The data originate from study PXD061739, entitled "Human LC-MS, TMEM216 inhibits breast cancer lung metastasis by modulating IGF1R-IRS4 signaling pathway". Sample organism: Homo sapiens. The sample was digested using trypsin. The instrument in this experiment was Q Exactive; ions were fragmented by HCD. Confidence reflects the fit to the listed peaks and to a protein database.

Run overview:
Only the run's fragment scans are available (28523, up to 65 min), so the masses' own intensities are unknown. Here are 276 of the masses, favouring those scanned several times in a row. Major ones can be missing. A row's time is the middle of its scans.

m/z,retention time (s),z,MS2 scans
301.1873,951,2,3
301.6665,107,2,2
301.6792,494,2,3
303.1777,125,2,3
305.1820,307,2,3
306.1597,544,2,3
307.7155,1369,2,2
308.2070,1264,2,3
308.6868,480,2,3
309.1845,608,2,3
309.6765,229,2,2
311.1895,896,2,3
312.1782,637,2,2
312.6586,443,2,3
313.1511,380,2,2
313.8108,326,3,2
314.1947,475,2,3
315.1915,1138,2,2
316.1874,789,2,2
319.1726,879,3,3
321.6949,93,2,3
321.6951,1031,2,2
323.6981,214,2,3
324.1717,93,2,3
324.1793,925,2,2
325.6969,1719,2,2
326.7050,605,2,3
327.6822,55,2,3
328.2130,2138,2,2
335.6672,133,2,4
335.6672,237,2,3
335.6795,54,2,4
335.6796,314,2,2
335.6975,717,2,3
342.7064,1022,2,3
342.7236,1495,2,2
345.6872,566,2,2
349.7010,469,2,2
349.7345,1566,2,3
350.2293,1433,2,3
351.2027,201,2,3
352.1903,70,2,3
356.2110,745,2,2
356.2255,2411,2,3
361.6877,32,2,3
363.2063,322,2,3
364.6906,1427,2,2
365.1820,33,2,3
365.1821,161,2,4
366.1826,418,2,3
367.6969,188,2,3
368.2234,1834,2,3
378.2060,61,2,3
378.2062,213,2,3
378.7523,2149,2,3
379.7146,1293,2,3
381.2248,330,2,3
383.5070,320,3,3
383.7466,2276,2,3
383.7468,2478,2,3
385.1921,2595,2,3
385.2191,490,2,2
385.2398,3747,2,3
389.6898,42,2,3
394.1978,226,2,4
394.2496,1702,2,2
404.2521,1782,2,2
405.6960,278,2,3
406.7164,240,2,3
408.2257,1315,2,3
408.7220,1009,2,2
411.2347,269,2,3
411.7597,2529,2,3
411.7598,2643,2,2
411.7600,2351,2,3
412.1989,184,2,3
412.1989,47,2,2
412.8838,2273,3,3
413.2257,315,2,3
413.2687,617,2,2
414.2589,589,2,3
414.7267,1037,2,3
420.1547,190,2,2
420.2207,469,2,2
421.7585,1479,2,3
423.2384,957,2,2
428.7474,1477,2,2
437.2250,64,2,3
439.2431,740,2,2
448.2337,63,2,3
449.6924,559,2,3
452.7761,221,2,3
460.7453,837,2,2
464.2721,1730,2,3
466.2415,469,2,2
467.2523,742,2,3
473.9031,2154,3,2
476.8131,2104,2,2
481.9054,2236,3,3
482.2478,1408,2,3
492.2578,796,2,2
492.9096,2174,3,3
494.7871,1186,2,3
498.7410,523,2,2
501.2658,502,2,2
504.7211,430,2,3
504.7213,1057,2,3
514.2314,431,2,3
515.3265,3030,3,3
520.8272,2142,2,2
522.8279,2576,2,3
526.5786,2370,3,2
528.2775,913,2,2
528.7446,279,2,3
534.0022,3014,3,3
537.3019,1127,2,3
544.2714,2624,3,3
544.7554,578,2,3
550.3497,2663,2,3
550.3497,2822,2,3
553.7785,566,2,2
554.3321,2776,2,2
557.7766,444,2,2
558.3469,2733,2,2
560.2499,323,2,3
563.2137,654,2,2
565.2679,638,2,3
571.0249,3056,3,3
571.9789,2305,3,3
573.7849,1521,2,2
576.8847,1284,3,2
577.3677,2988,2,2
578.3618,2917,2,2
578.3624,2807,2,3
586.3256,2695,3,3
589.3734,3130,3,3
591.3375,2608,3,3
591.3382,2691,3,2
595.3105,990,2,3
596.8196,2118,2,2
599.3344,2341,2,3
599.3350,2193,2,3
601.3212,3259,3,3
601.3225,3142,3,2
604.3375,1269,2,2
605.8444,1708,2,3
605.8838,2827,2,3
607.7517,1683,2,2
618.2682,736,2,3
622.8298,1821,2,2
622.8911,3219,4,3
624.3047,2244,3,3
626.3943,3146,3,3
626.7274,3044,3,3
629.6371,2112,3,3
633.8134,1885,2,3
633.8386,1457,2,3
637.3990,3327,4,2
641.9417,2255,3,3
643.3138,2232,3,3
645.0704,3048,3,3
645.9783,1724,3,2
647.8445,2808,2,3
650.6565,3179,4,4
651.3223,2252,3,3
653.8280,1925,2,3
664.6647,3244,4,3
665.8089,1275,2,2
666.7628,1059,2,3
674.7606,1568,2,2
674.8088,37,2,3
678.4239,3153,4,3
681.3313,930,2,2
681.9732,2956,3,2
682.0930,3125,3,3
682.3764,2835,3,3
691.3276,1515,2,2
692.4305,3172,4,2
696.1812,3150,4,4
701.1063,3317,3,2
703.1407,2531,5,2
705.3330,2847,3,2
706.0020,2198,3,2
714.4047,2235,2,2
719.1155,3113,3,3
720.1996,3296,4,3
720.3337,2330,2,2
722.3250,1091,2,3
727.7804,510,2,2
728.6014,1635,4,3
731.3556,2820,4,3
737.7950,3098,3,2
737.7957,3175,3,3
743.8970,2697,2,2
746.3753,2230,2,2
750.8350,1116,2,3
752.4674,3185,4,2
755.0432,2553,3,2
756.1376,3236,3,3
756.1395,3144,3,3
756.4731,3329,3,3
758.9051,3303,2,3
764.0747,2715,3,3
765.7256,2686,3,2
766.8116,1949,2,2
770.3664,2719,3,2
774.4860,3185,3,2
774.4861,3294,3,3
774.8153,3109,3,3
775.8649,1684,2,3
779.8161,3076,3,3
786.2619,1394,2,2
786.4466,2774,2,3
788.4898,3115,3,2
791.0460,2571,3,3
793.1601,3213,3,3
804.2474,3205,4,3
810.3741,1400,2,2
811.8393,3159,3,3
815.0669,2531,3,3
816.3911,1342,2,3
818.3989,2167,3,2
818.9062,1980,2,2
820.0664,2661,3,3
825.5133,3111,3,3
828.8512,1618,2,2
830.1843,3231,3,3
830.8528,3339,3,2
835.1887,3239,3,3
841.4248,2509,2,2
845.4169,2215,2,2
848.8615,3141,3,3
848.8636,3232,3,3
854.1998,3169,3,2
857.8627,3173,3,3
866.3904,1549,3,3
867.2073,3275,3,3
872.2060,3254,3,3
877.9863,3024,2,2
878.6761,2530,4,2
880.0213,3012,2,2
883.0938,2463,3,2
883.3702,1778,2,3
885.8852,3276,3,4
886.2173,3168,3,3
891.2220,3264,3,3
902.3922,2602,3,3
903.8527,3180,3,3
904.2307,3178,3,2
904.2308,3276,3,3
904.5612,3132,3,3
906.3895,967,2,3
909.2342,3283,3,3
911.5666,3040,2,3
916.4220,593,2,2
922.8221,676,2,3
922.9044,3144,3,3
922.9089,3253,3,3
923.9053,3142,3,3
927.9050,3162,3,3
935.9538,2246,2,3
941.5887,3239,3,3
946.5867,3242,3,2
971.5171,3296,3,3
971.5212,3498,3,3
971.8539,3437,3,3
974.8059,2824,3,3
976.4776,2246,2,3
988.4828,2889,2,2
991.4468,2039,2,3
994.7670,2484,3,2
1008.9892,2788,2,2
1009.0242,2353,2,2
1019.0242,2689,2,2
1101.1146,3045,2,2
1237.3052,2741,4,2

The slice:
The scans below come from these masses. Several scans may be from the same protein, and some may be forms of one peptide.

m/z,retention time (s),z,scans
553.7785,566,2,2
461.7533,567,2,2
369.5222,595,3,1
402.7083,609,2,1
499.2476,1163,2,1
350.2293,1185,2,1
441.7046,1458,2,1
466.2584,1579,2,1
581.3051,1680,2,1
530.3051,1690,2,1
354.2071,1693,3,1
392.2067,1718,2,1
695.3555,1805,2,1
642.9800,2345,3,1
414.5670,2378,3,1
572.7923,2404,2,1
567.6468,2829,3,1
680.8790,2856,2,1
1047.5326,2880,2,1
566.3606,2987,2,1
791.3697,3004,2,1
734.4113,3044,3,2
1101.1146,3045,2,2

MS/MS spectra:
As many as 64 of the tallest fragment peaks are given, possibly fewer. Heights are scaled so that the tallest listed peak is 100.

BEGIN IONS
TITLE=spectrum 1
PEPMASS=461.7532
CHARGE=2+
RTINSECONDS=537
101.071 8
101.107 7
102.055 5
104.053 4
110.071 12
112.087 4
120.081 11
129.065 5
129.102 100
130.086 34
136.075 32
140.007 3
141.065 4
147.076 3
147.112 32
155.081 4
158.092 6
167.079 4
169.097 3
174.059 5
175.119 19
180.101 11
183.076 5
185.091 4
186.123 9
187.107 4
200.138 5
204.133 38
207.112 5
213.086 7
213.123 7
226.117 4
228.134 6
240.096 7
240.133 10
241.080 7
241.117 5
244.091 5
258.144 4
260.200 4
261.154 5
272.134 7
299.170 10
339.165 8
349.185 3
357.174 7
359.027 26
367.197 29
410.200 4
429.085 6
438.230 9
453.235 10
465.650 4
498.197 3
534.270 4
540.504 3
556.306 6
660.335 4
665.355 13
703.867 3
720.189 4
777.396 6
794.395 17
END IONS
Marked peaks: 147.11 is y1, 204.13 is y2, 367.20 is y3, 438.23 is y4, 665.36 is y6, 794.40 is y7, 258.14 is b2, 556.31 is b5, 129.10 is y1-H2O, 130.09 is y1-NH3, 186.12 is y2-H2O, 187.11 is y2-NH3, 349.19 is y3-H2O, 240.13 is b2-H2O, 241.12 is b2-NH3, 101.11 is a1, 453.24 is prec-NH3++, 299.17 is internal NLA, 339.17 is internal ENL-H2O, 357.17 is internal ENL, 102.06 is immonium E, 136.08 is immonium Y
Top candidate: KENLAYGK (99%)
From: Fanconi anemia group I protein (FANCI, Q9NVI1)

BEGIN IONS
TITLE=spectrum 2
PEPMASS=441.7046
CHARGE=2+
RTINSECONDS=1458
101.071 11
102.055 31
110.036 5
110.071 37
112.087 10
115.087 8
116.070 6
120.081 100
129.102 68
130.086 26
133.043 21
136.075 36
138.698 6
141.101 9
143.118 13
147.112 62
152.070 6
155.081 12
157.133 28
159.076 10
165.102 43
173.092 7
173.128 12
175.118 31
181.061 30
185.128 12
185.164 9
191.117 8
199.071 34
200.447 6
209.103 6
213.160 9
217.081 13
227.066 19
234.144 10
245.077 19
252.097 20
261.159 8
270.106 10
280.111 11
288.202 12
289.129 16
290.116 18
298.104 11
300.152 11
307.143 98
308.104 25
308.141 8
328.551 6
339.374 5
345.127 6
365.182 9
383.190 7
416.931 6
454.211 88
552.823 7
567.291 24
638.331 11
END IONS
Marked peaks: 147.11 is y1, 307.14 is y2, 454.21 is y3, 567.29 is y4, 638.33 is y5, 245.08 is b2, 129.10 is y1-H2O, 130.09 is y1-NH3, 290.12 is y2-NH3, 227.07 is b2-H2O, 298.10 is b3-H2O, 102.06 is a1, 217.08 is a2, 157.13 is internal AL-CO, 185.13 is internal AL, 261.16 is internal LF, 280.11 is internal FC[Carbamidomethyl]-CO, 300.15 is internal DAL, 308.10 is internal FC[Carbamidomethyl], 120.08 is immonium F, 133.04 is immonium C(cam)
Top candidate: EDALFC[Carbamidomethyl]K (98%)
From: Fanconi anemia group I protein (FANCI, Q9NVI1)

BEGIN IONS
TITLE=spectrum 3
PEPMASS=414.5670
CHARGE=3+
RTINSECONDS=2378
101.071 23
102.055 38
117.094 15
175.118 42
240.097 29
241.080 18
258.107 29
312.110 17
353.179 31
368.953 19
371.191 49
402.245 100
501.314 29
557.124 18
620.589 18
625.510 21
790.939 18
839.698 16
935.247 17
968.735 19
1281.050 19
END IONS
Marked peaks: 175.12 is y1, 402.25 is y3, 501.31 is y4, 258.11 is b2, 371.19 is b3, 240.10 is b2-H2O, 241.08 is b2-NH3, 353.18 is b3-H2O, 101.07 is a1, 102.06 is immonium E
Top candidate: QEILEQVLNR (99%)
From: Fanconi anemia group I protein (FANCI, Q9NVI1)

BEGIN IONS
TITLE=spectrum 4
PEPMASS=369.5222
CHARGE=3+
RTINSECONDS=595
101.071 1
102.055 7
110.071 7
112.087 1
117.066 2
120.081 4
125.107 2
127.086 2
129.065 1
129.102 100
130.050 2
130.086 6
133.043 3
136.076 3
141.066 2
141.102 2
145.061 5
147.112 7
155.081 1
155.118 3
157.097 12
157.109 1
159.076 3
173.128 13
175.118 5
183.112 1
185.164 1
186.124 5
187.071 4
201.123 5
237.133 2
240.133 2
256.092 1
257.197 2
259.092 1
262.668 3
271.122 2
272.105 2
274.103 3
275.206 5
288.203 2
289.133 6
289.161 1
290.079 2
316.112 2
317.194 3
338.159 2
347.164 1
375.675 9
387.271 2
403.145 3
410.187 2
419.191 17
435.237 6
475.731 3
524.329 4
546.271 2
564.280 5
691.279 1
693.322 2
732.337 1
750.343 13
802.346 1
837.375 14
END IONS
Marked peaks: 147.11 is y1, 275.21 is y2, 435.24 is y3, 564.28 is y4, 693.32 is y5, 347.16 is y5++, 750.34 is y6, 375.68 is y6++, 837.38 is y7, 419.19 is y7++, 475.73 is y8++, 157.10 is b2, 130.09 is y1-NH3, 257.20 is y2-H2O, 546.27 is y4-H2O, 338.16 is y5-H2O++, 732.34 is y6-H2O, 410.19 is y7-H2O++, 129.10 is a2, 117.07 is internal SG-CO, 145.06 is internal SG, 159.08 is internal GE-CO, 173.13 is internal LS-CO, 183.11 is internal LS-H2O, 187.07 is internal GE, 201.12 is internal LS, 256.09 is internal SGE-H2O, 259.09 is internal EE, 274.10 is internal SGE, 289.13 is internal C[Carbamidomethyl]K, 290.08 is internal EC[Carbamidomethyl], 316.11 is internal GEE, 403.15 is internal SGEE, 102.06 is immonium E, 133.04 is immonium C(cam)
Top candidate: GVLSGEEC[Carbamidomethyl]KK (99%)
From: Fanconi anemia group I protein (FANCI, Q9NVI1)

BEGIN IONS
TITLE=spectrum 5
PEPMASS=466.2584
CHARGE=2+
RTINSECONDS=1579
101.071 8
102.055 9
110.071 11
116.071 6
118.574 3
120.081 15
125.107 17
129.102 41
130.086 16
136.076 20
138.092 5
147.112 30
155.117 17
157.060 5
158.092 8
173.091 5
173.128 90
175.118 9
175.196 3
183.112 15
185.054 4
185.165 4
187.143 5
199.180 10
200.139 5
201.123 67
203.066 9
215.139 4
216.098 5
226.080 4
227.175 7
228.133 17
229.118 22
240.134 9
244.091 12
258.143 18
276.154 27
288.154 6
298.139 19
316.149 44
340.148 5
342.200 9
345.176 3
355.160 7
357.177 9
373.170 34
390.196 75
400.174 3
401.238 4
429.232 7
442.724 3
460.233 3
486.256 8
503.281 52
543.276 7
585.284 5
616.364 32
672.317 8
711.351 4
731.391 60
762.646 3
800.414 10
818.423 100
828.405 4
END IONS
Marked peaks: 147.11 is y1, 276.15 is y2, 390.20 is y3, 503.28 is y4, 616.36 is y5, 731.39 is y6, 818.42 is y7, 201.12 is b2, 316.15 is b3, 429.23 is b4, 129.10 is y1-H2O, 130.09 is y1-NH3, 258.14 is y2-H2O, 373.17 is y3-NH3, 486.26 is y4-NH3, 800.41 is y7-H2O, 183.11 is b2-H2O, 298.14 is b3-H2O, 173.13 is a2, 288.15 is a3, 401.24 is a4, 185.05 is internal SD-H2O, 199.18 is internal IL-CO, 200.14 is internal LN-CO, 203.07 is internal SD, 216.10 is internal NE-CO, 226.08 is internal NE-H2O, 227.18 is internal IL, 228.13 is internal LN, 229.12 is internal DI, 244.09 is internal NE, 342.20 is internal DIL, 357.18 is internal LNE, 102.06 is immonium E
Top candidate: LSDILNEK (99%)
From: Fanconi anemia group I protein (FANCI, Q9NVI1)

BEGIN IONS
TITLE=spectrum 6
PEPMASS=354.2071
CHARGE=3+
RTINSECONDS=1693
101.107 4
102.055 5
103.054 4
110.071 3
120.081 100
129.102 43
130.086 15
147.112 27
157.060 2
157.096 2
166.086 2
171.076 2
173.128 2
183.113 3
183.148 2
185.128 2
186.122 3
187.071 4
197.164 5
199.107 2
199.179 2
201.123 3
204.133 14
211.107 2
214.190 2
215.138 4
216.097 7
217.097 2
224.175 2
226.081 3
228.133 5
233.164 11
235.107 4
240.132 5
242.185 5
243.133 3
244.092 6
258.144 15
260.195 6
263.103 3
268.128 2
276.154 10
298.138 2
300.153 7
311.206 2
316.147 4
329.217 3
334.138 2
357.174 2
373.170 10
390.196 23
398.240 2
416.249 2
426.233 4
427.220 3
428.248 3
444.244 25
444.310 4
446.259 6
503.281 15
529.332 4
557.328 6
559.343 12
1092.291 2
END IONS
Marked peaks: 147.11 is y1, 276.15 is y2, 390.20 is y3, 503.28 is y4, 242.19 is b2, 329.22 is b3, 444.24 is b4, 557.33 is b5, 129.10 is y1-H2O, 130.09 is y1-NH3, 258.14 is y2-H2O, 373.17 is y3-NH3, 224.18 is b2-H2O, 311.21 is b3-H2O, 426.23 is b4-H2O, 427.22 is b4-NH3, 101.11 is a1, 214.19 is a2, 416.25 is a4, 529.33 is a5, 298.14 is internal LSD-H2O, 316.15 is internal LSD, 357.17 is internal LNE, 102.06 is immonium E
Top candidate: KLSDILNEK as its M+1 isotope (99%)
From: Fanconi anemia group I protein (FANCI, Q9NVI1)

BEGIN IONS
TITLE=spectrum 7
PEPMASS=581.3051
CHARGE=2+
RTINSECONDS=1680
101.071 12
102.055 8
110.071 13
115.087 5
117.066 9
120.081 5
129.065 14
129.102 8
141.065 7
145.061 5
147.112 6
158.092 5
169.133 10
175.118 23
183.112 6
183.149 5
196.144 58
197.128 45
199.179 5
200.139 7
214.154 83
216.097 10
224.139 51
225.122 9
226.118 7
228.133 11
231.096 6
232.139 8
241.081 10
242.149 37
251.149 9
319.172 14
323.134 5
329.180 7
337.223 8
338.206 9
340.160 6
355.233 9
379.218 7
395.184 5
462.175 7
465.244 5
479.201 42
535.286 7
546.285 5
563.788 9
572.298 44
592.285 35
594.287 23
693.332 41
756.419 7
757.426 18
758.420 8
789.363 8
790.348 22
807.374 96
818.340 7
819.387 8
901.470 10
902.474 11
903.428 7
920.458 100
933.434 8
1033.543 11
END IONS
Marked peaks: 175.12 is y1, 232.14 is y2, 319.17 is y3, 479.20 is y4, 592.29 is y5, 693.33 is y6, 807.37 is y7, 920.46 is y8, 1033.54 is y9, 242.15 is b2, 355.23 is b3, 158.09 is y1-NH3, 462.18 is y4-NH3, 789.36 is y7-H2O, 790.35 is y7-NH3, 395.18 is y7-H2O++, 903.43 is y8-NH3, 224.14 is b2-H2O, 225.12 is b2-NH3, 337.22 is b3-H2O, 338.21 is b3-NH3, 101.07 is a1, 214.15 is a2, 572.30 is prec-H2O++, 117.07 is internal SG-CO, 145.06 is internal SG, 200.14 is internal IN-CO, 216.10 is internal NT, 228.13 is internal IN, 329.18 is internal INT
Top candidate: QLINTLC[Carbamidomethyl]SGR (99%)
From: Fanconi anemia group I protein (FANCI, Q9NVI1)

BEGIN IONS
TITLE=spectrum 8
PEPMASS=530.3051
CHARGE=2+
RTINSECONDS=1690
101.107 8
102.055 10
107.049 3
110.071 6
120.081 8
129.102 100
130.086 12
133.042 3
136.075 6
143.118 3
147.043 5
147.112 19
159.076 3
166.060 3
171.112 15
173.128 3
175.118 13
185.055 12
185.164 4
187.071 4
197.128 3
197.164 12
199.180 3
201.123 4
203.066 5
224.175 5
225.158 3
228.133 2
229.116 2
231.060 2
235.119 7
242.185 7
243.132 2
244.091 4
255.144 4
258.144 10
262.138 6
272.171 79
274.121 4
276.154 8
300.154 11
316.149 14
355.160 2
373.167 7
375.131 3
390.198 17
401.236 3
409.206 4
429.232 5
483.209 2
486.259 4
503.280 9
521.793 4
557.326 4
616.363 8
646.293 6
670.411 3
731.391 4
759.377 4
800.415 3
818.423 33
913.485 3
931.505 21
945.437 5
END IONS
Against scan 5, this peptide measures about 128.09 Da heavier. The peaks in common include that scan's y1, y2, y3, y4, y5, y6 and y7. Moved by the same mass: that scan's b4 to 557.33 (b5 here).
Marked peaks: 147.11 is y1, 276.15 is y2, 390.20 is y3, 503.28 is y4, 616.36 is y5, 731.39 is y6, 818.42 is y7, 931.51 is y8, 242.19 is b2, 557.33 is b5, 670.41 is b6, 129.10 is y1-H2O, 130.09 is y1-NH3, 258.14 is y2-H2O, 373.17 is y3-NH3, 800.42 is y7-H2O, 224.18 is b2-H2O, 225.16 is b2-NH3, 101.11 is a1, 521.79 is prec-NH3++, 316.15 is internal LSD, 429.23 is internal LSDI, 102.06 is immonium E
Top candidate: KLSDILNEK (99%)
From: Fanconi anemia group I protein (FANCI, Q9NVI1)

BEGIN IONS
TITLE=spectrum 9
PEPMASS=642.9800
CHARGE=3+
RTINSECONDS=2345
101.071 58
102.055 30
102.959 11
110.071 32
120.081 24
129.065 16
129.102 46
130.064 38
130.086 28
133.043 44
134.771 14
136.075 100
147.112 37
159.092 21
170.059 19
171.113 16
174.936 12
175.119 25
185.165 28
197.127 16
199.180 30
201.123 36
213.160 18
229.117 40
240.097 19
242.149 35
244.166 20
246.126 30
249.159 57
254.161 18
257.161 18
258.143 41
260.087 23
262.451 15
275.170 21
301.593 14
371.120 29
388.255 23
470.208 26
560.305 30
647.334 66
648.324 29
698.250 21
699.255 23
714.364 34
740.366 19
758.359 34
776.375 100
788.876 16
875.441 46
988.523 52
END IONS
Marked peaks: 147.11 is y1, 275.17 is y2, 388.26 is y3, 560.31 is y5, 647.33 is y6, 776.38 is y7, 875.44 is y8, 988.52 is y9, 698.25 is b5, 129.10 is y1-H2O, 130.09 is y1-NH3, 257.16 is y2-H2O, 258.14 is y2-NH3, 758.36 is y7-H2O, 249.16 is a2, 185.17 is internal LV-CO, 201.12 is internal VE-CO, 213.16 is internal LV, 229.12 is internal VE, 242.15 is internal IQ, 260.09 is internal SGD, 101.07 is immonium Q, 102.06 is immonium E, 133.04 is immonium C(cam), 136.08 is immonium Y
Top candidate: IYTC[Carbamidomethyl]C[Carbamidomethyl]IQLVESGDLQK (99%)
From: Fanconi anemia group I protein (FANCI, Q9NVI1)

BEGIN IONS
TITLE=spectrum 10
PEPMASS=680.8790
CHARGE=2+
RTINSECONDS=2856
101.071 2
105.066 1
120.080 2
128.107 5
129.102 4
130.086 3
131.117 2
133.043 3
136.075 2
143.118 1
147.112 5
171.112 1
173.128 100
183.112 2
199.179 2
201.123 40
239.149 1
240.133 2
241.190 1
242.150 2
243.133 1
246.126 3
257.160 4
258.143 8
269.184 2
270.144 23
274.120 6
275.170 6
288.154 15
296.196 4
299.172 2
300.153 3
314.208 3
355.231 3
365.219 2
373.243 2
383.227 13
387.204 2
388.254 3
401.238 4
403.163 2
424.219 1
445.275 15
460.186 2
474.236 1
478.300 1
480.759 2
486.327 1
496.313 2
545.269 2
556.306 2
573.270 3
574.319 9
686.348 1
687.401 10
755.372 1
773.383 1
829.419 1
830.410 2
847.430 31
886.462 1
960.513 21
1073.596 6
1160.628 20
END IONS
Marked peaks: 147.11 is y1, 275.17 is y2, 388.25 is y3, 445.28 is y4, 574.32 is y5, 687.40 is y6, 847.43 is y7, 424.22 is y7++, 960.51 is y8, 480.76 is y8++, 1073.60 is y9, 1160.63 is y10, 201.12 is b2, 288.15 is b3, 401.24 is b4, 129.10 is y1-H2O, 130.09 is y1-NH3, 257.16 is y2-H2O, 258.14 is y2-NH3, 556.31 is y5-H2O, 829.42 is y7-H2O, 830.41 is y7-NH3, 183.11 is b2-H2O, 270.14 is b3-H2O, 383.23 is b4-H2O, 496.31 is b5-H2O, 173.13 is a2, 373.24 is a4, 143.12 is internal GL-CO, 171.11 is internal GL, 242.15 is internal LQ, 243.13 is internal LE, 246.13 is internal LC[Carbamidomethyl]-CO, 274.12 is internal LC[Carbamidomethyl], 296.20 is internal ISL-H2O, 299.17 is internal GLQ, 300.15 is internal LEG, 314.21 is internal ISL, 387.20 is internal LLC[Carbamidomethyl], 403.16 is internal C[Carbamidomethyl]LE, 460.19 is internal C[Carbamidomethyl]LEG, 474.24 is internal SLLC[Carbamidomethyl], 101.07 is immonium Q, 133.04 is immonium C(cam)
Top candidate: SISLLC[Carbamidomethyl]LEGLQK (99%)
From: Fanconi anemia group I protein (FANCI, Q9NVI1)

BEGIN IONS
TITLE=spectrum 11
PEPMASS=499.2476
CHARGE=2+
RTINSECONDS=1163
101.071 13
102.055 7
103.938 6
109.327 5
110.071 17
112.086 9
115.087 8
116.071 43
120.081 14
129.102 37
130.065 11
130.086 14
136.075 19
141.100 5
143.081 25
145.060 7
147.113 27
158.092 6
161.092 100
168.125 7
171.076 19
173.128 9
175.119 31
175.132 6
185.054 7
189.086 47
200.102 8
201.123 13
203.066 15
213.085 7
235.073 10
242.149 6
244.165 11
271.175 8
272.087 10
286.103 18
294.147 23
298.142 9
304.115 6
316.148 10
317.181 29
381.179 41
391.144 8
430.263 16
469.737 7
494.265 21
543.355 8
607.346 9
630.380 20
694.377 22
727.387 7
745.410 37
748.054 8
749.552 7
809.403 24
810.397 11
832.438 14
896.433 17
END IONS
Marked peaks: 147.11 is y1, 294.15 is y2, 381.18 is y3, 494.27 is y4, 607.35 is y5, 694.38 is y6, 809.40 is y7, 896.43 is y8, 189.09 is b2, 304.12 is b3, 391.14 is b4, 129.10 is y1-H2O, 130.09 is y1-NH3, 317.18 is y3-CH4SO, 430.26 is y4-CH4SO, 630.38 is y6-CH4SO, 745.41 is y7-CH4SO, 832.44 is y8-CH4SO, 171.08 is b2-H2O, 286.10 is b3-H2O, 161.09 is a2, 173.13 is internal SL-CO, 185.05 is internal SD-H2O, 201.12 is internal SL, 203.07 is internal SD, 235.07 is internal SM[Oxidation], 316.15 is internal DSL
Top candidate: TSDSLLSM[Oxidation]K (99%)
From: Fanconi anemia group I protein (FANCI, Q9NVI1)

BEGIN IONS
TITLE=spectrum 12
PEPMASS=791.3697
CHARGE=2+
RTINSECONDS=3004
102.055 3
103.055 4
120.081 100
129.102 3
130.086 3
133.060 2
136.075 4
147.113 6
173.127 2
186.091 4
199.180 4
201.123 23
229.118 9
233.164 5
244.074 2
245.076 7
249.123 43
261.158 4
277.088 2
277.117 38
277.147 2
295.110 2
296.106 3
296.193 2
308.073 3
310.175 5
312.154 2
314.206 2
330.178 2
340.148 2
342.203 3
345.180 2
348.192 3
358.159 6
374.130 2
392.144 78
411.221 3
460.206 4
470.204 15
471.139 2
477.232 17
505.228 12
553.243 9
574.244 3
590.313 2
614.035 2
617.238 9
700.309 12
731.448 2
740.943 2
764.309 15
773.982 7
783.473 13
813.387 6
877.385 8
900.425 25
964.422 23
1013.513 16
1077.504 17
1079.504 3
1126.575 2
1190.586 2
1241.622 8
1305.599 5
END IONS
Marked peaks: 147.11 is y1, 310.18 is y2, 470.20 is y3, 617.24 is y4, 764.31 is y5, 877.39 is y6, 964.42 is y7, 1077.50 is y8, 1190.59 is y9, 1305.60 is y10, 277.12 is b2, 392.14 is b3, 505.23 is b4, 129.10 is y1-H2O, 130.09 is y1-NH3, 553.24 is y4-CH4SO, 700.31 is y5-CH4SO, 813.39 is y6-CH4SO, 900.43 is y7-CH4SO, 1013.51 is y8-CH4SO, 1241.62 is y10-CH4SO, 374.13 is b3-H2O, 249.12 is a2, 477.23 is a4, 173.13 is internal LS-CO, 201.12 is internal LS, 229.12 is internal DI, 233.16 is internal LF-CO, 245.08 is internal ED, 261.16 is internal LF, 295.11 is internal FM[Oxidation], 296.19 is internal ILS-H2O, 308.07 is internal M[Oxidation]C[Carbamidomethyl], 314.21 is internal ILS, 330.18 is internal SLF-H2O, 340.15 is internal EDI-H2O, 342.20 is internal DIL, 348.19 is internal SLF, 358.16 is internal EDI, 102.06 is immonium E, 120.08 is immonium F, 136.08 is immonium Y
Top candidate: FEDILSLFM[Oxidation]C[Carbamidomethyl]YK (99%)
From: Fanconi anemia group I protein (FANCI, Q9NVI1)

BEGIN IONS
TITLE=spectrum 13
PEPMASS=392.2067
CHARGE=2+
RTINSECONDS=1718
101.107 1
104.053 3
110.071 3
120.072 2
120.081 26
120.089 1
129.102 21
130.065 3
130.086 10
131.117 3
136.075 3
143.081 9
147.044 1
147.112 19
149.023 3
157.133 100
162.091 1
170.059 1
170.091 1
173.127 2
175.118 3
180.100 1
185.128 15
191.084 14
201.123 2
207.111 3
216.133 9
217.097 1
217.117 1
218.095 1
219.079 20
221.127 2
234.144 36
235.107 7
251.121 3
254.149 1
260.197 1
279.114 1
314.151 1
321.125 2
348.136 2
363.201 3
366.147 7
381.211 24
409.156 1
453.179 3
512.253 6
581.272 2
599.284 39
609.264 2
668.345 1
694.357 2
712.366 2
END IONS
Marked peaks: 147.11 is y1, 234.14 is y2, 381.21 is y3, 512.25 is y4, 599.28 is y5, 712.37 is y6, 185.13 is b2, 129.10 is y1-H2O, 130.09 is y1-NH3, 216.13 is y2-H2O, 217.12 is y2-NH3, 363.20 is y3-H2O, 581.27 is y5-H2O, 694.36 is y6-H2O, 254.15 is b3-H2O, 157.13 is a2, 173.13 is internal LS-CO, 191.08 is internal SM-CO, 201.12 is internal LS, 207.11 is internal FS-CO, 217.10 is internal FS-H2O, 219.08 is internal SM, 235.11 is internal FS, 251.12 is internal MF-CO, 279.11 is internal MF, 348.14 is internal SMF-H2O, 366.15 is internal SMF, 453.18 is internal SMFS, 101.11 is immonium K, 104.05 is immonium M, 120.08 is immonium F
Top candidate: ALSMFSK (99%)
From: Fanconi anemia group I protein (FANCI, Q9NVI1)

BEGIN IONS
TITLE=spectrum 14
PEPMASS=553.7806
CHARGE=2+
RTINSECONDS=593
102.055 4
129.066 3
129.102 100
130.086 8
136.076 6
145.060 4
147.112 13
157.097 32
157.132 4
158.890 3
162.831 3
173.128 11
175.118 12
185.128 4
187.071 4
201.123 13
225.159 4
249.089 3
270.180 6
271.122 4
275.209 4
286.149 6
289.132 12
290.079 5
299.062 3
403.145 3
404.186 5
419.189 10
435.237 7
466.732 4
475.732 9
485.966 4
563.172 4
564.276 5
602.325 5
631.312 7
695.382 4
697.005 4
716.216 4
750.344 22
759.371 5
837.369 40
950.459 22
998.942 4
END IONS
The same neutral mass as scan 4, in a different charge state and at about the same time. Shared peaks include scan 4's y1, y2, y3, y4, y6, y7, y7++ and y8++.
Marked peaks: 147.11 is y1, 275.21 is y2, 435.24 is y3, 564.28 is y4, 750.34 is y6, 837.37 is y7, 419.19 is y7++, 950.46 is y8, 475.73 is y8++, 157.10 is b2, 270.18 is b3, 130.09 is y1-NH3, 466.73 is y8-H2O++, 129.10 is a2, 145.06 is internal SG, 173.13 is internal LS-CO, 187.07 is internal GE, 201.12 is internal LS, 289.13 is internal C[Carbamidomethyl]K, 290.08 is internal EC[Carbamidomethyl], 403.15 is internal SGEE, 102.06 is immonium E
Top candidate: GVLSGEEC[Carbamidomethyl]KK (99%)
From: Fanconi anemia group I protein (FANCI, Q9NVI1)

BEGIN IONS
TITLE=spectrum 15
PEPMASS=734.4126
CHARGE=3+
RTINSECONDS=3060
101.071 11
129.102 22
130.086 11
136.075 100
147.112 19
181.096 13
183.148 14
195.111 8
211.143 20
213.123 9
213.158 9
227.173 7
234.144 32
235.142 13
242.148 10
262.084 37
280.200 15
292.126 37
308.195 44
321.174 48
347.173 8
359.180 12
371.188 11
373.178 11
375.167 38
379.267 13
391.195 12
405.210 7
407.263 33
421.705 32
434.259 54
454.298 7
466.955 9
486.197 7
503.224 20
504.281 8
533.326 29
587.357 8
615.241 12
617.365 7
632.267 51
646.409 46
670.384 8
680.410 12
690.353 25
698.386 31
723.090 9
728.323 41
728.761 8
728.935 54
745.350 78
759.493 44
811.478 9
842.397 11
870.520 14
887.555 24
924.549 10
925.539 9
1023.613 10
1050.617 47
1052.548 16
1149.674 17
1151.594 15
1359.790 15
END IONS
Marked peaks: 147.11 is y1, 234.14 is y2, 321.17 is y3, 434.26 is y4, 533.33 is y5, 646.41 is y6, 759.49 is y7, 887.56 is y8, 1050.62 is y9, 1149.67 is y10, 680.41 is y12++, 728.94 is y13++, 262.08 is b2, 375.17 is b3, 503.22 is b4, 632.27 is b5, 745.35 is b6, 842.40 is b7, 1052.55 is b9, 1151.59 is b10, 129.10 is y1-H2O, 130.09 is y1-NH3, 870.52 is y8-NH3, 486.20 is b4-NH3, 615.24 is b5-NH3, 728.32 is b6-NH3, 347.17 is a3, 183.15 is internal IP-CO, 195.11 is internal PP, 211.14 is internal IP, 213.16 is internal LV, 227.17 is internal LL, 242.15 is internal LQ, 292.13 is internal YQ, 308.20 is internal IPP, 371.19 is internal LQE, 391.20 is internal VYQ, 405.21 is internal YQL, 407.26 is internal PPLV, 454.30 is internal QLLV, 504.28 is internal LVYQ, 698.39 is internal PPLVYQ, 101.07 is immonium Q, 136.08 is immonium Y
Top candidate: M[Oxidation]NLQEIPPLVYQLLVLSSK (99%)
From: Fanconi anemia group I protein (FANCI, Q9NVI1)

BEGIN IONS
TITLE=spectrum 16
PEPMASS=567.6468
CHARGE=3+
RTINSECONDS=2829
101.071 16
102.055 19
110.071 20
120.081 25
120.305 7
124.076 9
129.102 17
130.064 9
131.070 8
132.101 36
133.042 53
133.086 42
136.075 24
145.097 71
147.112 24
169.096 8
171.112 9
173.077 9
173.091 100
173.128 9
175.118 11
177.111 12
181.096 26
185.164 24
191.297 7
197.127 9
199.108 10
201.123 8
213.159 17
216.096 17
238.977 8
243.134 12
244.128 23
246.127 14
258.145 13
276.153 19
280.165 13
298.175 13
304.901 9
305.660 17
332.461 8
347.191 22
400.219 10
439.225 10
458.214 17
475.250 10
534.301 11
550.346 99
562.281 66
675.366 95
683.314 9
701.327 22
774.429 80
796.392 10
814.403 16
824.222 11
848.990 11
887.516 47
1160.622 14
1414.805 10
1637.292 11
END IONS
Marked peaks: 147.11 is y1, 276.15 is y2, 347.19 is y3, 475.25 is y4, 562.28 is y5, 675.37 is y6, 774.43 is y7, 887.52 is y8, 1160.62 is y10, 173.09 is b2, 244.13 is b3, 701.33 is b7, 814.40 is b8, 129.10 is y1-H2O, 258.15 is y2-H2O, 683.31 is b7-H2O, 796.39 is b8-H2O, 145.10 is a2, 169.10 is internal AP, 171.11 is internal PT-CO, 173.13 is internal TV-CO, 181.10 is internal PT-H2O, 185.16 is internal LV-CO, 199.11 is internal PT, 201.12 is internal TV, 213.16 is internal LV, 216.10 is internal SQ, 280.17 is internal PTV-H2O, 298.18 is internal PTV, 400.22 is internal LSQA, 101.07 is immonium Q, 102.06 is immonium E, 133.04 is immonium C(cam)
Top candidate: TAAPTVC[Carbamidomethyl]LLVLSQAEK (99%)
From: Fanconi anemia group I protein (FANCI, Q9NVI1)

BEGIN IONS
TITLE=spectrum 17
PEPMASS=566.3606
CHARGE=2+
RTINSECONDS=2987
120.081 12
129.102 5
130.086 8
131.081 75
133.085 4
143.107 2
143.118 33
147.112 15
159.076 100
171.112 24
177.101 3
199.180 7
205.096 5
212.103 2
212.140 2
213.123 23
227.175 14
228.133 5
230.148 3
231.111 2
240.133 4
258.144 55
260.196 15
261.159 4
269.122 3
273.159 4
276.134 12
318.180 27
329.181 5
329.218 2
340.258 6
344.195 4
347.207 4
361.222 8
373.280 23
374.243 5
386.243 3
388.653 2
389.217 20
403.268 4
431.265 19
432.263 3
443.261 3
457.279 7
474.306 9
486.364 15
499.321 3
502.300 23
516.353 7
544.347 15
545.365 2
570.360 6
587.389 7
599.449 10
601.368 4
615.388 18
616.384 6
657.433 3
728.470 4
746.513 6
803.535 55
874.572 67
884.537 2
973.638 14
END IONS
Marked peaks: 147.11 is y1, 260.20 is y2, 373.28 is y3, 486.36 is y4, 599.45 is y5, 746.51 is y6, 803.54 is y7, 874.57 is y8, 973.64 is y9, 159.08 is b2, 258.14 is b3, 329.18 is b4, 129.10 is y1-H2O, 130.09 is y1-NH3, 240.13 is b3-H2O, 131.08 is a2, 230.15 is a3, 143.12 is internal AV-CO, 171.11 is internal AV, 177.10 is internal GF-CO, 199.18 is internal LL-CO, 205.10 is internal GF, 227.18 is internal LL, 228.13 is internal VAG, 261.16 is internal FL, 276.13 is internal AGF, 318.18 is internal GFL, 340.26 is internal LLL, 374.24 is internal FLL, 389.22 is internal AGFL, 431.27 is internal GFLL, 120.08 is immonium F
Top candidate: SAVAGFLLLLK (99%)
From: Fanconi anemia group I protein (FANCI, Q9NVI1)

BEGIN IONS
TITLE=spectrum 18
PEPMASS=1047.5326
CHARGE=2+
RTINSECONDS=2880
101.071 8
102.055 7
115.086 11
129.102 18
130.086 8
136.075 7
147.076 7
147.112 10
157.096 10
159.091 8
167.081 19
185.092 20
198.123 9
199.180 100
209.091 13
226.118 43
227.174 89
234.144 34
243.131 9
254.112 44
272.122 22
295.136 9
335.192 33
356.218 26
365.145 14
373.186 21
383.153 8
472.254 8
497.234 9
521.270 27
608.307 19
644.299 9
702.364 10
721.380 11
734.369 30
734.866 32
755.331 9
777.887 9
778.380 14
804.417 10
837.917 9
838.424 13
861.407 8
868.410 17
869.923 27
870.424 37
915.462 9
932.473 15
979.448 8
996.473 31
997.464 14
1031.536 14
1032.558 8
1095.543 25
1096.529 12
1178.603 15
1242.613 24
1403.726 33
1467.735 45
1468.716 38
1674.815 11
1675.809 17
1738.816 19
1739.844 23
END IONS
Marked peaks: 147.11 is y1, 234.14 is y2, 335.19 is y3, 521.27 is y4, 608.31 is y5, 721.38 is y6, 868.41 is y7, 996.47 is y8, 1095.54 is y9, 1242.61 is y10, 1467.74 is y12, 734.37 is y12++, 777.89 is y13++, 1738.82 is y15, 869.92 is y15++, 227.17 is b2, 356.22 is b3, 129.10 is y1-H2O, 130.09 is y1-NH3, 804.42 is y7-CH4SO, 932.47 is y8-CH4SO, 979.45 is y8-NH3, 1403.73 is y12-CH4SO, 702.36 is y12-CH4SO++, 861.41 is y15-NH3++, 199.18 is a2, 157.10 is internal PS-CO, 167.08 is internal PS-H2O, 185.09 is internal PS, 198.12 is internal PQ-CO, 226.12 is internal PQ, 243.13 is internal LE, 254.11 is internal PSS-H2O, 272.12 is internal PSS, 373.19 is internal PQF, 472.25 is internal PQFV, 497.23 is internal PSSPQ, 644.30 is internal PSSPQF, 101.07 is immonium Q, 102.06 is immonium E, 159.09 is immonium W, 734.87 is y12++ M+1, 870.42 is y15++ M+1
Top candidate: LLEPSSPQFVQM[Oxidation]LSWTSK (99%)
From: Fanconi anemia group I protein (FANCI, Q9NVI1)

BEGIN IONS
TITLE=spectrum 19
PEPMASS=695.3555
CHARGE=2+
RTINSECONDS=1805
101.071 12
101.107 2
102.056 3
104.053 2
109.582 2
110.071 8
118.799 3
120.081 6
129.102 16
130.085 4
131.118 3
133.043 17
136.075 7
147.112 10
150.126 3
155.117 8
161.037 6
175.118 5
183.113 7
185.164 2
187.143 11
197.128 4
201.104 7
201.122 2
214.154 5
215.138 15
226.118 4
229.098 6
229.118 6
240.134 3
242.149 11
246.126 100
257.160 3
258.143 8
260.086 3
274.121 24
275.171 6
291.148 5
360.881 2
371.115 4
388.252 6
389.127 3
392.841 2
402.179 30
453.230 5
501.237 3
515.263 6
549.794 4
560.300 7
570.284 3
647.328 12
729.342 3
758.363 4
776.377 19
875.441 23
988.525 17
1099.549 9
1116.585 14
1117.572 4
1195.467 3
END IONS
Relative to scan 9, this peptide measures about 537.22 Da lighter. The peaks in common include that scan's y1, y2, y3, y5, y6, y7, y8 and y9.
Marked peaks: 147.11 is y1, 275.17 is y2, 388.25 is y3, 560.30 is y5, 647.33 is y6, 776.38 is y7, 875.44 is y8, 988.53 is y9, 1116.59 is y10, 274.12 is b2, 402.18 is b3, 515.26 is b4, 129.10 is y1-H2O, 130.09 is y1-NH3, 257.16 is y2-H2O, 258.14 is y2-NH3, 758.36 is y7-H2O, 1099.55 is y10-NH3, 549.79 is y10-H2O++, 133.04 is a1, 246.13 is a2, 201.12 is internal VE-CO, 214.15 is internal IQ-CO, 229.12 is internal VE, 242.15 is internal IQ, 260.09 is internal SGD, 389.13 is internal ESGD, 101.07 is immonium Q, 101.11 is immonium K, 102.06 is immonium E
Top candidate: C[Carbamidomethyl]IQLVESGDLQK (99%)
From: Fanconi anemia group I protein (FANCI, Q9NVI1)

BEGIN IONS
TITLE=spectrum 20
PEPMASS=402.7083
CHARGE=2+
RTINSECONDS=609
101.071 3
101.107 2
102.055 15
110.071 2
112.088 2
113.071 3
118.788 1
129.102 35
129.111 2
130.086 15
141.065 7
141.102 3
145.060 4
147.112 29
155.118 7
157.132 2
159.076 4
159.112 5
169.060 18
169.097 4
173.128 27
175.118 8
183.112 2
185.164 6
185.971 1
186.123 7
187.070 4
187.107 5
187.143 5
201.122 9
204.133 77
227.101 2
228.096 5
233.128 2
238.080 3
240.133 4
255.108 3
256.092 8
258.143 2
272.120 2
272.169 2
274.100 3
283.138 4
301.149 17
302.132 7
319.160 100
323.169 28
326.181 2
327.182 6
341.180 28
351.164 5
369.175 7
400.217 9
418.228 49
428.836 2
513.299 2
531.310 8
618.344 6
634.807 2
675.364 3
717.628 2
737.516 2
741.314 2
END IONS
Marked peaks: 147.11 is y1, 204.13 is y2, 319.16 is y3, 418.23 is y4, 531.31 is y5, 618.34 is y6, 675.36 is y7, 187.07 is b2, 274.10 is b3, 129.10 is y1-H2O, 130.09 is y1-NH3, 186.12 is y2-H2O, 187.11 is y2-NH3, 301.15 is y3-H2O, 302.13 is y3-NH3, 400.22 is y4-H2O, 169.06 is b2-H2O, 256.09 is b3-H2O, 369.18 is b4-H2O, 102.06 is a1, 159.08 is a2, 145.06 is internal GS, 173.13 is internal SL-CO, 183.11 is internal SL-H2O, 201.12 is internal SL, 240.13 is internal GSL-H2O, 258.14 is internal GSL, 272.12 is internal VN[Deamidated]G, 101.11 is immonium K
Top candidate: EGSLVN[Deamidated]GK (99%)
From: Fanconi anemia group I protein (FANCI, Q9NVI1)

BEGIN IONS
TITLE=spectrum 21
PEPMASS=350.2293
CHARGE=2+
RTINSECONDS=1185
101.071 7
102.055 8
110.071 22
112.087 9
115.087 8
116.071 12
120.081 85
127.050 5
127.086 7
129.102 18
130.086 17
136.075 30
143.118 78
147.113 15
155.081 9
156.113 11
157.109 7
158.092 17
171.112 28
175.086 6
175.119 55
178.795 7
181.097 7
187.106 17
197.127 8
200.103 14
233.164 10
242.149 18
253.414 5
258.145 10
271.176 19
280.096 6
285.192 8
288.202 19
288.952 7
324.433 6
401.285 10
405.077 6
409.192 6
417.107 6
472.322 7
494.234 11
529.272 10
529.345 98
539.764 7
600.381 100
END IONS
Marked peaks: 175.12 is y1, 288.20 is y2, 401.29 is y3, 472.32 is y4, 529.35 is y5, 600.38 is y6, 171.11 is b2, 157.11 is y1-H2O, 158.09 is y1-NH3, 271.18 is y2-NH3, 143.12 is a2, 200.10 is internal AGA, 242.15 is internal GAL, 112.09 is immonium R-NH3
Top candidate: VAGALLR (99%)
From: Fanconi anemia group I protein (FANCI, Q9NVI1)

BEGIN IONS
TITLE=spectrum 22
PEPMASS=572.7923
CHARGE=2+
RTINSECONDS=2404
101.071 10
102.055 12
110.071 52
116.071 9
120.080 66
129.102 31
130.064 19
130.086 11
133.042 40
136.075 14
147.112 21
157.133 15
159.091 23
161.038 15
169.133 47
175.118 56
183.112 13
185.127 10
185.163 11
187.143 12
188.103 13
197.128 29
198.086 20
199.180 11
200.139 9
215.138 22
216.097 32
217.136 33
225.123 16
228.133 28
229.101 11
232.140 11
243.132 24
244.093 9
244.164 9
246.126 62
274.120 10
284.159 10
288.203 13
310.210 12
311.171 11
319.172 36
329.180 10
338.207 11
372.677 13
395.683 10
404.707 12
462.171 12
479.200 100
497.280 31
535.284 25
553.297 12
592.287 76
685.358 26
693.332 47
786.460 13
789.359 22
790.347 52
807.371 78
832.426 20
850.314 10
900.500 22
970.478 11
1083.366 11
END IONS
Compared with scan 7, this peptide measures about 17.03 Da lighter. Shared peaks include scan 7's y1, y2, y3, y4, y5, y6 and y7. Moved by the same mass: scan 7's b2 to 225.12, b3 to 338.21.
Marked peaks: 175.12 is y1, 232.14 is y2, 319.17 is y3, 479.20 is y4, 592.29 is y5, 693.33 is y6, 807.37 is y7, 225.12 is b2, 338.21 is b3, 553.30 is b5, 462.17 is y4-NH3, 789.36 is y7-H2O, 790.35 is y7-NH3, 535.28 is b5-H2O, 197.13 is a2, 310.21 is a3, 311.17 is internal INT-H2O, 329.18 is internal INT, 101.07 is immonium Q, 133.04 is immonium C(cam)
Top candidate: [Gln->pyro-Glu]-QLINTLC[Carbamidomethyl]SGR (99%)
From: Fanconi anemia group I protein (FANCI, Q9NVI1)

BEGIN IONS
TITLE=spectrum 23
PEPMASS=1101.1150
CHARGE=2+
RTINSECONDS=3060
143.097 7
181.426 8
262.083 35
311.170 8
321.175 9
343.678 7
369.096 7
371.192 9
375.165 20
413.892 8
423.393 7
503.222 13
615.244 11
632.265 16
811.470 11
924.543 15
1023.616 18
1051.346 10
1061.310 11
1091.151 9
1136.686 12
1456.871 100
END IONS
Same neutral mass as scan 15, in a different charge state and at about the same time. The peaks in common include scan 15's b2, b3, b4, b5 and y3.
Marked peaks: 321.18 is y3, 1456.87 is y13, 262.08 is b2, 375.17 is b3, 503.22 is b4, 632.27 is b5, 311.17 is b3-CH4SO, 615.24 is b5-NH3, 371.19 is internal LQE
Top candidate: M[Oxidation]NLQEIPPLVYQLLVLSSK (90%)
From: Fanconi anemia group I protein (FANCI, Q9NVI1)

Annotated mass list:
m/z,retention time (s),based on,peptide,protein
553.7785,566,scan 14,GVLSGEEC[Carbamidomethyl]KK,FANCI
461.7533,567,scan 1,KENLAYGK,FANCI
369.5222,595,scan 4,GVLSGEEC[Carbamidomethyl]KK,FANCI
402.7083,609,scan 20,EGSLVN[Deamidated]GK,FANCI
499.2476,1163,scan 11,TSDSLLSM[Oxidation]K,FANCI
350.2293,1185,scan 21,VAGALLR,FANCI
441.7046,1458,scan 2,EDALFC[Carbamidomethyl]K,FANCI
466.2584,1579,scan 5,LSDILNEK,FANCI
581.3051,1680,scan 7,QLINTLC[Carbamidomethyl]SGR,FANCI
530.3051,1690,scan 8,KLSDILNEK,FANCI
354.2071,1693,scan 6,KLSDILNEK as its M+1 isotope,FANCI
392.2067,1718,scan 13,ALSMFSK,FANCI
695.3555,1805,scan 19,C[Carbamidomethyl]IQLVESGDLQK,FANCI
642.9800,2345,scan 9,IYTC[Carbamidomethyl]C[Carbamidomethyl]IQLVESGDLQK,FANCI
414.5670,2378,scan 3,QEILEQVLNR,FANCI
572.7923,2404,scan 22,[Gln->pyro-Glu]-QLINTLC[Carbamidomethyl]SGR,FANCI
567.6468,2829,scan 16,TAAPTVC[Carbamidomethyl]LLVLSQAEK,FANCI
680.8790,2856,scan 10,SISLLC[Carbamidomethyl]LEGLQK,FANCI
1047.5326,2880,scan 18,LLEPSSPQFVQM[Oxidation]LSWTSK,FANCI
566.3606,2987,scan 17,SAVAGFLLLLK,FANCI
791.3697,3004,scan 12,FEDILSLFM[Oxidation]C[Carbamidomethyl]YK,FANCI
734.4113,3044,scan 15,M[Oxidation]NLQEIPPLVYQLLVLSSK,FANCI
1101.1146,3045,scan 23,M[Oxidation]NLQEIPPLVYQLLVLSSK,FANCI

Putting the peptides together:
- Scans 1, 2, 3, 4, 5, 6, 7, 8, 9, 10, 11, 12, 13, 14, 15, 16, 17, 18, 19, 20, 21, 22 and 23: 19 peptides of Fanconi anemia group I protein (FANCI, Q9NVI1). These scans cover residues 42-48, 68-83, 118-125, 141-168, 198-223, 438-447, 535-545, 768-788, 800-808, 903-914, 995-1012, 1020-1026 and 1079-1094 of its 1328 residues.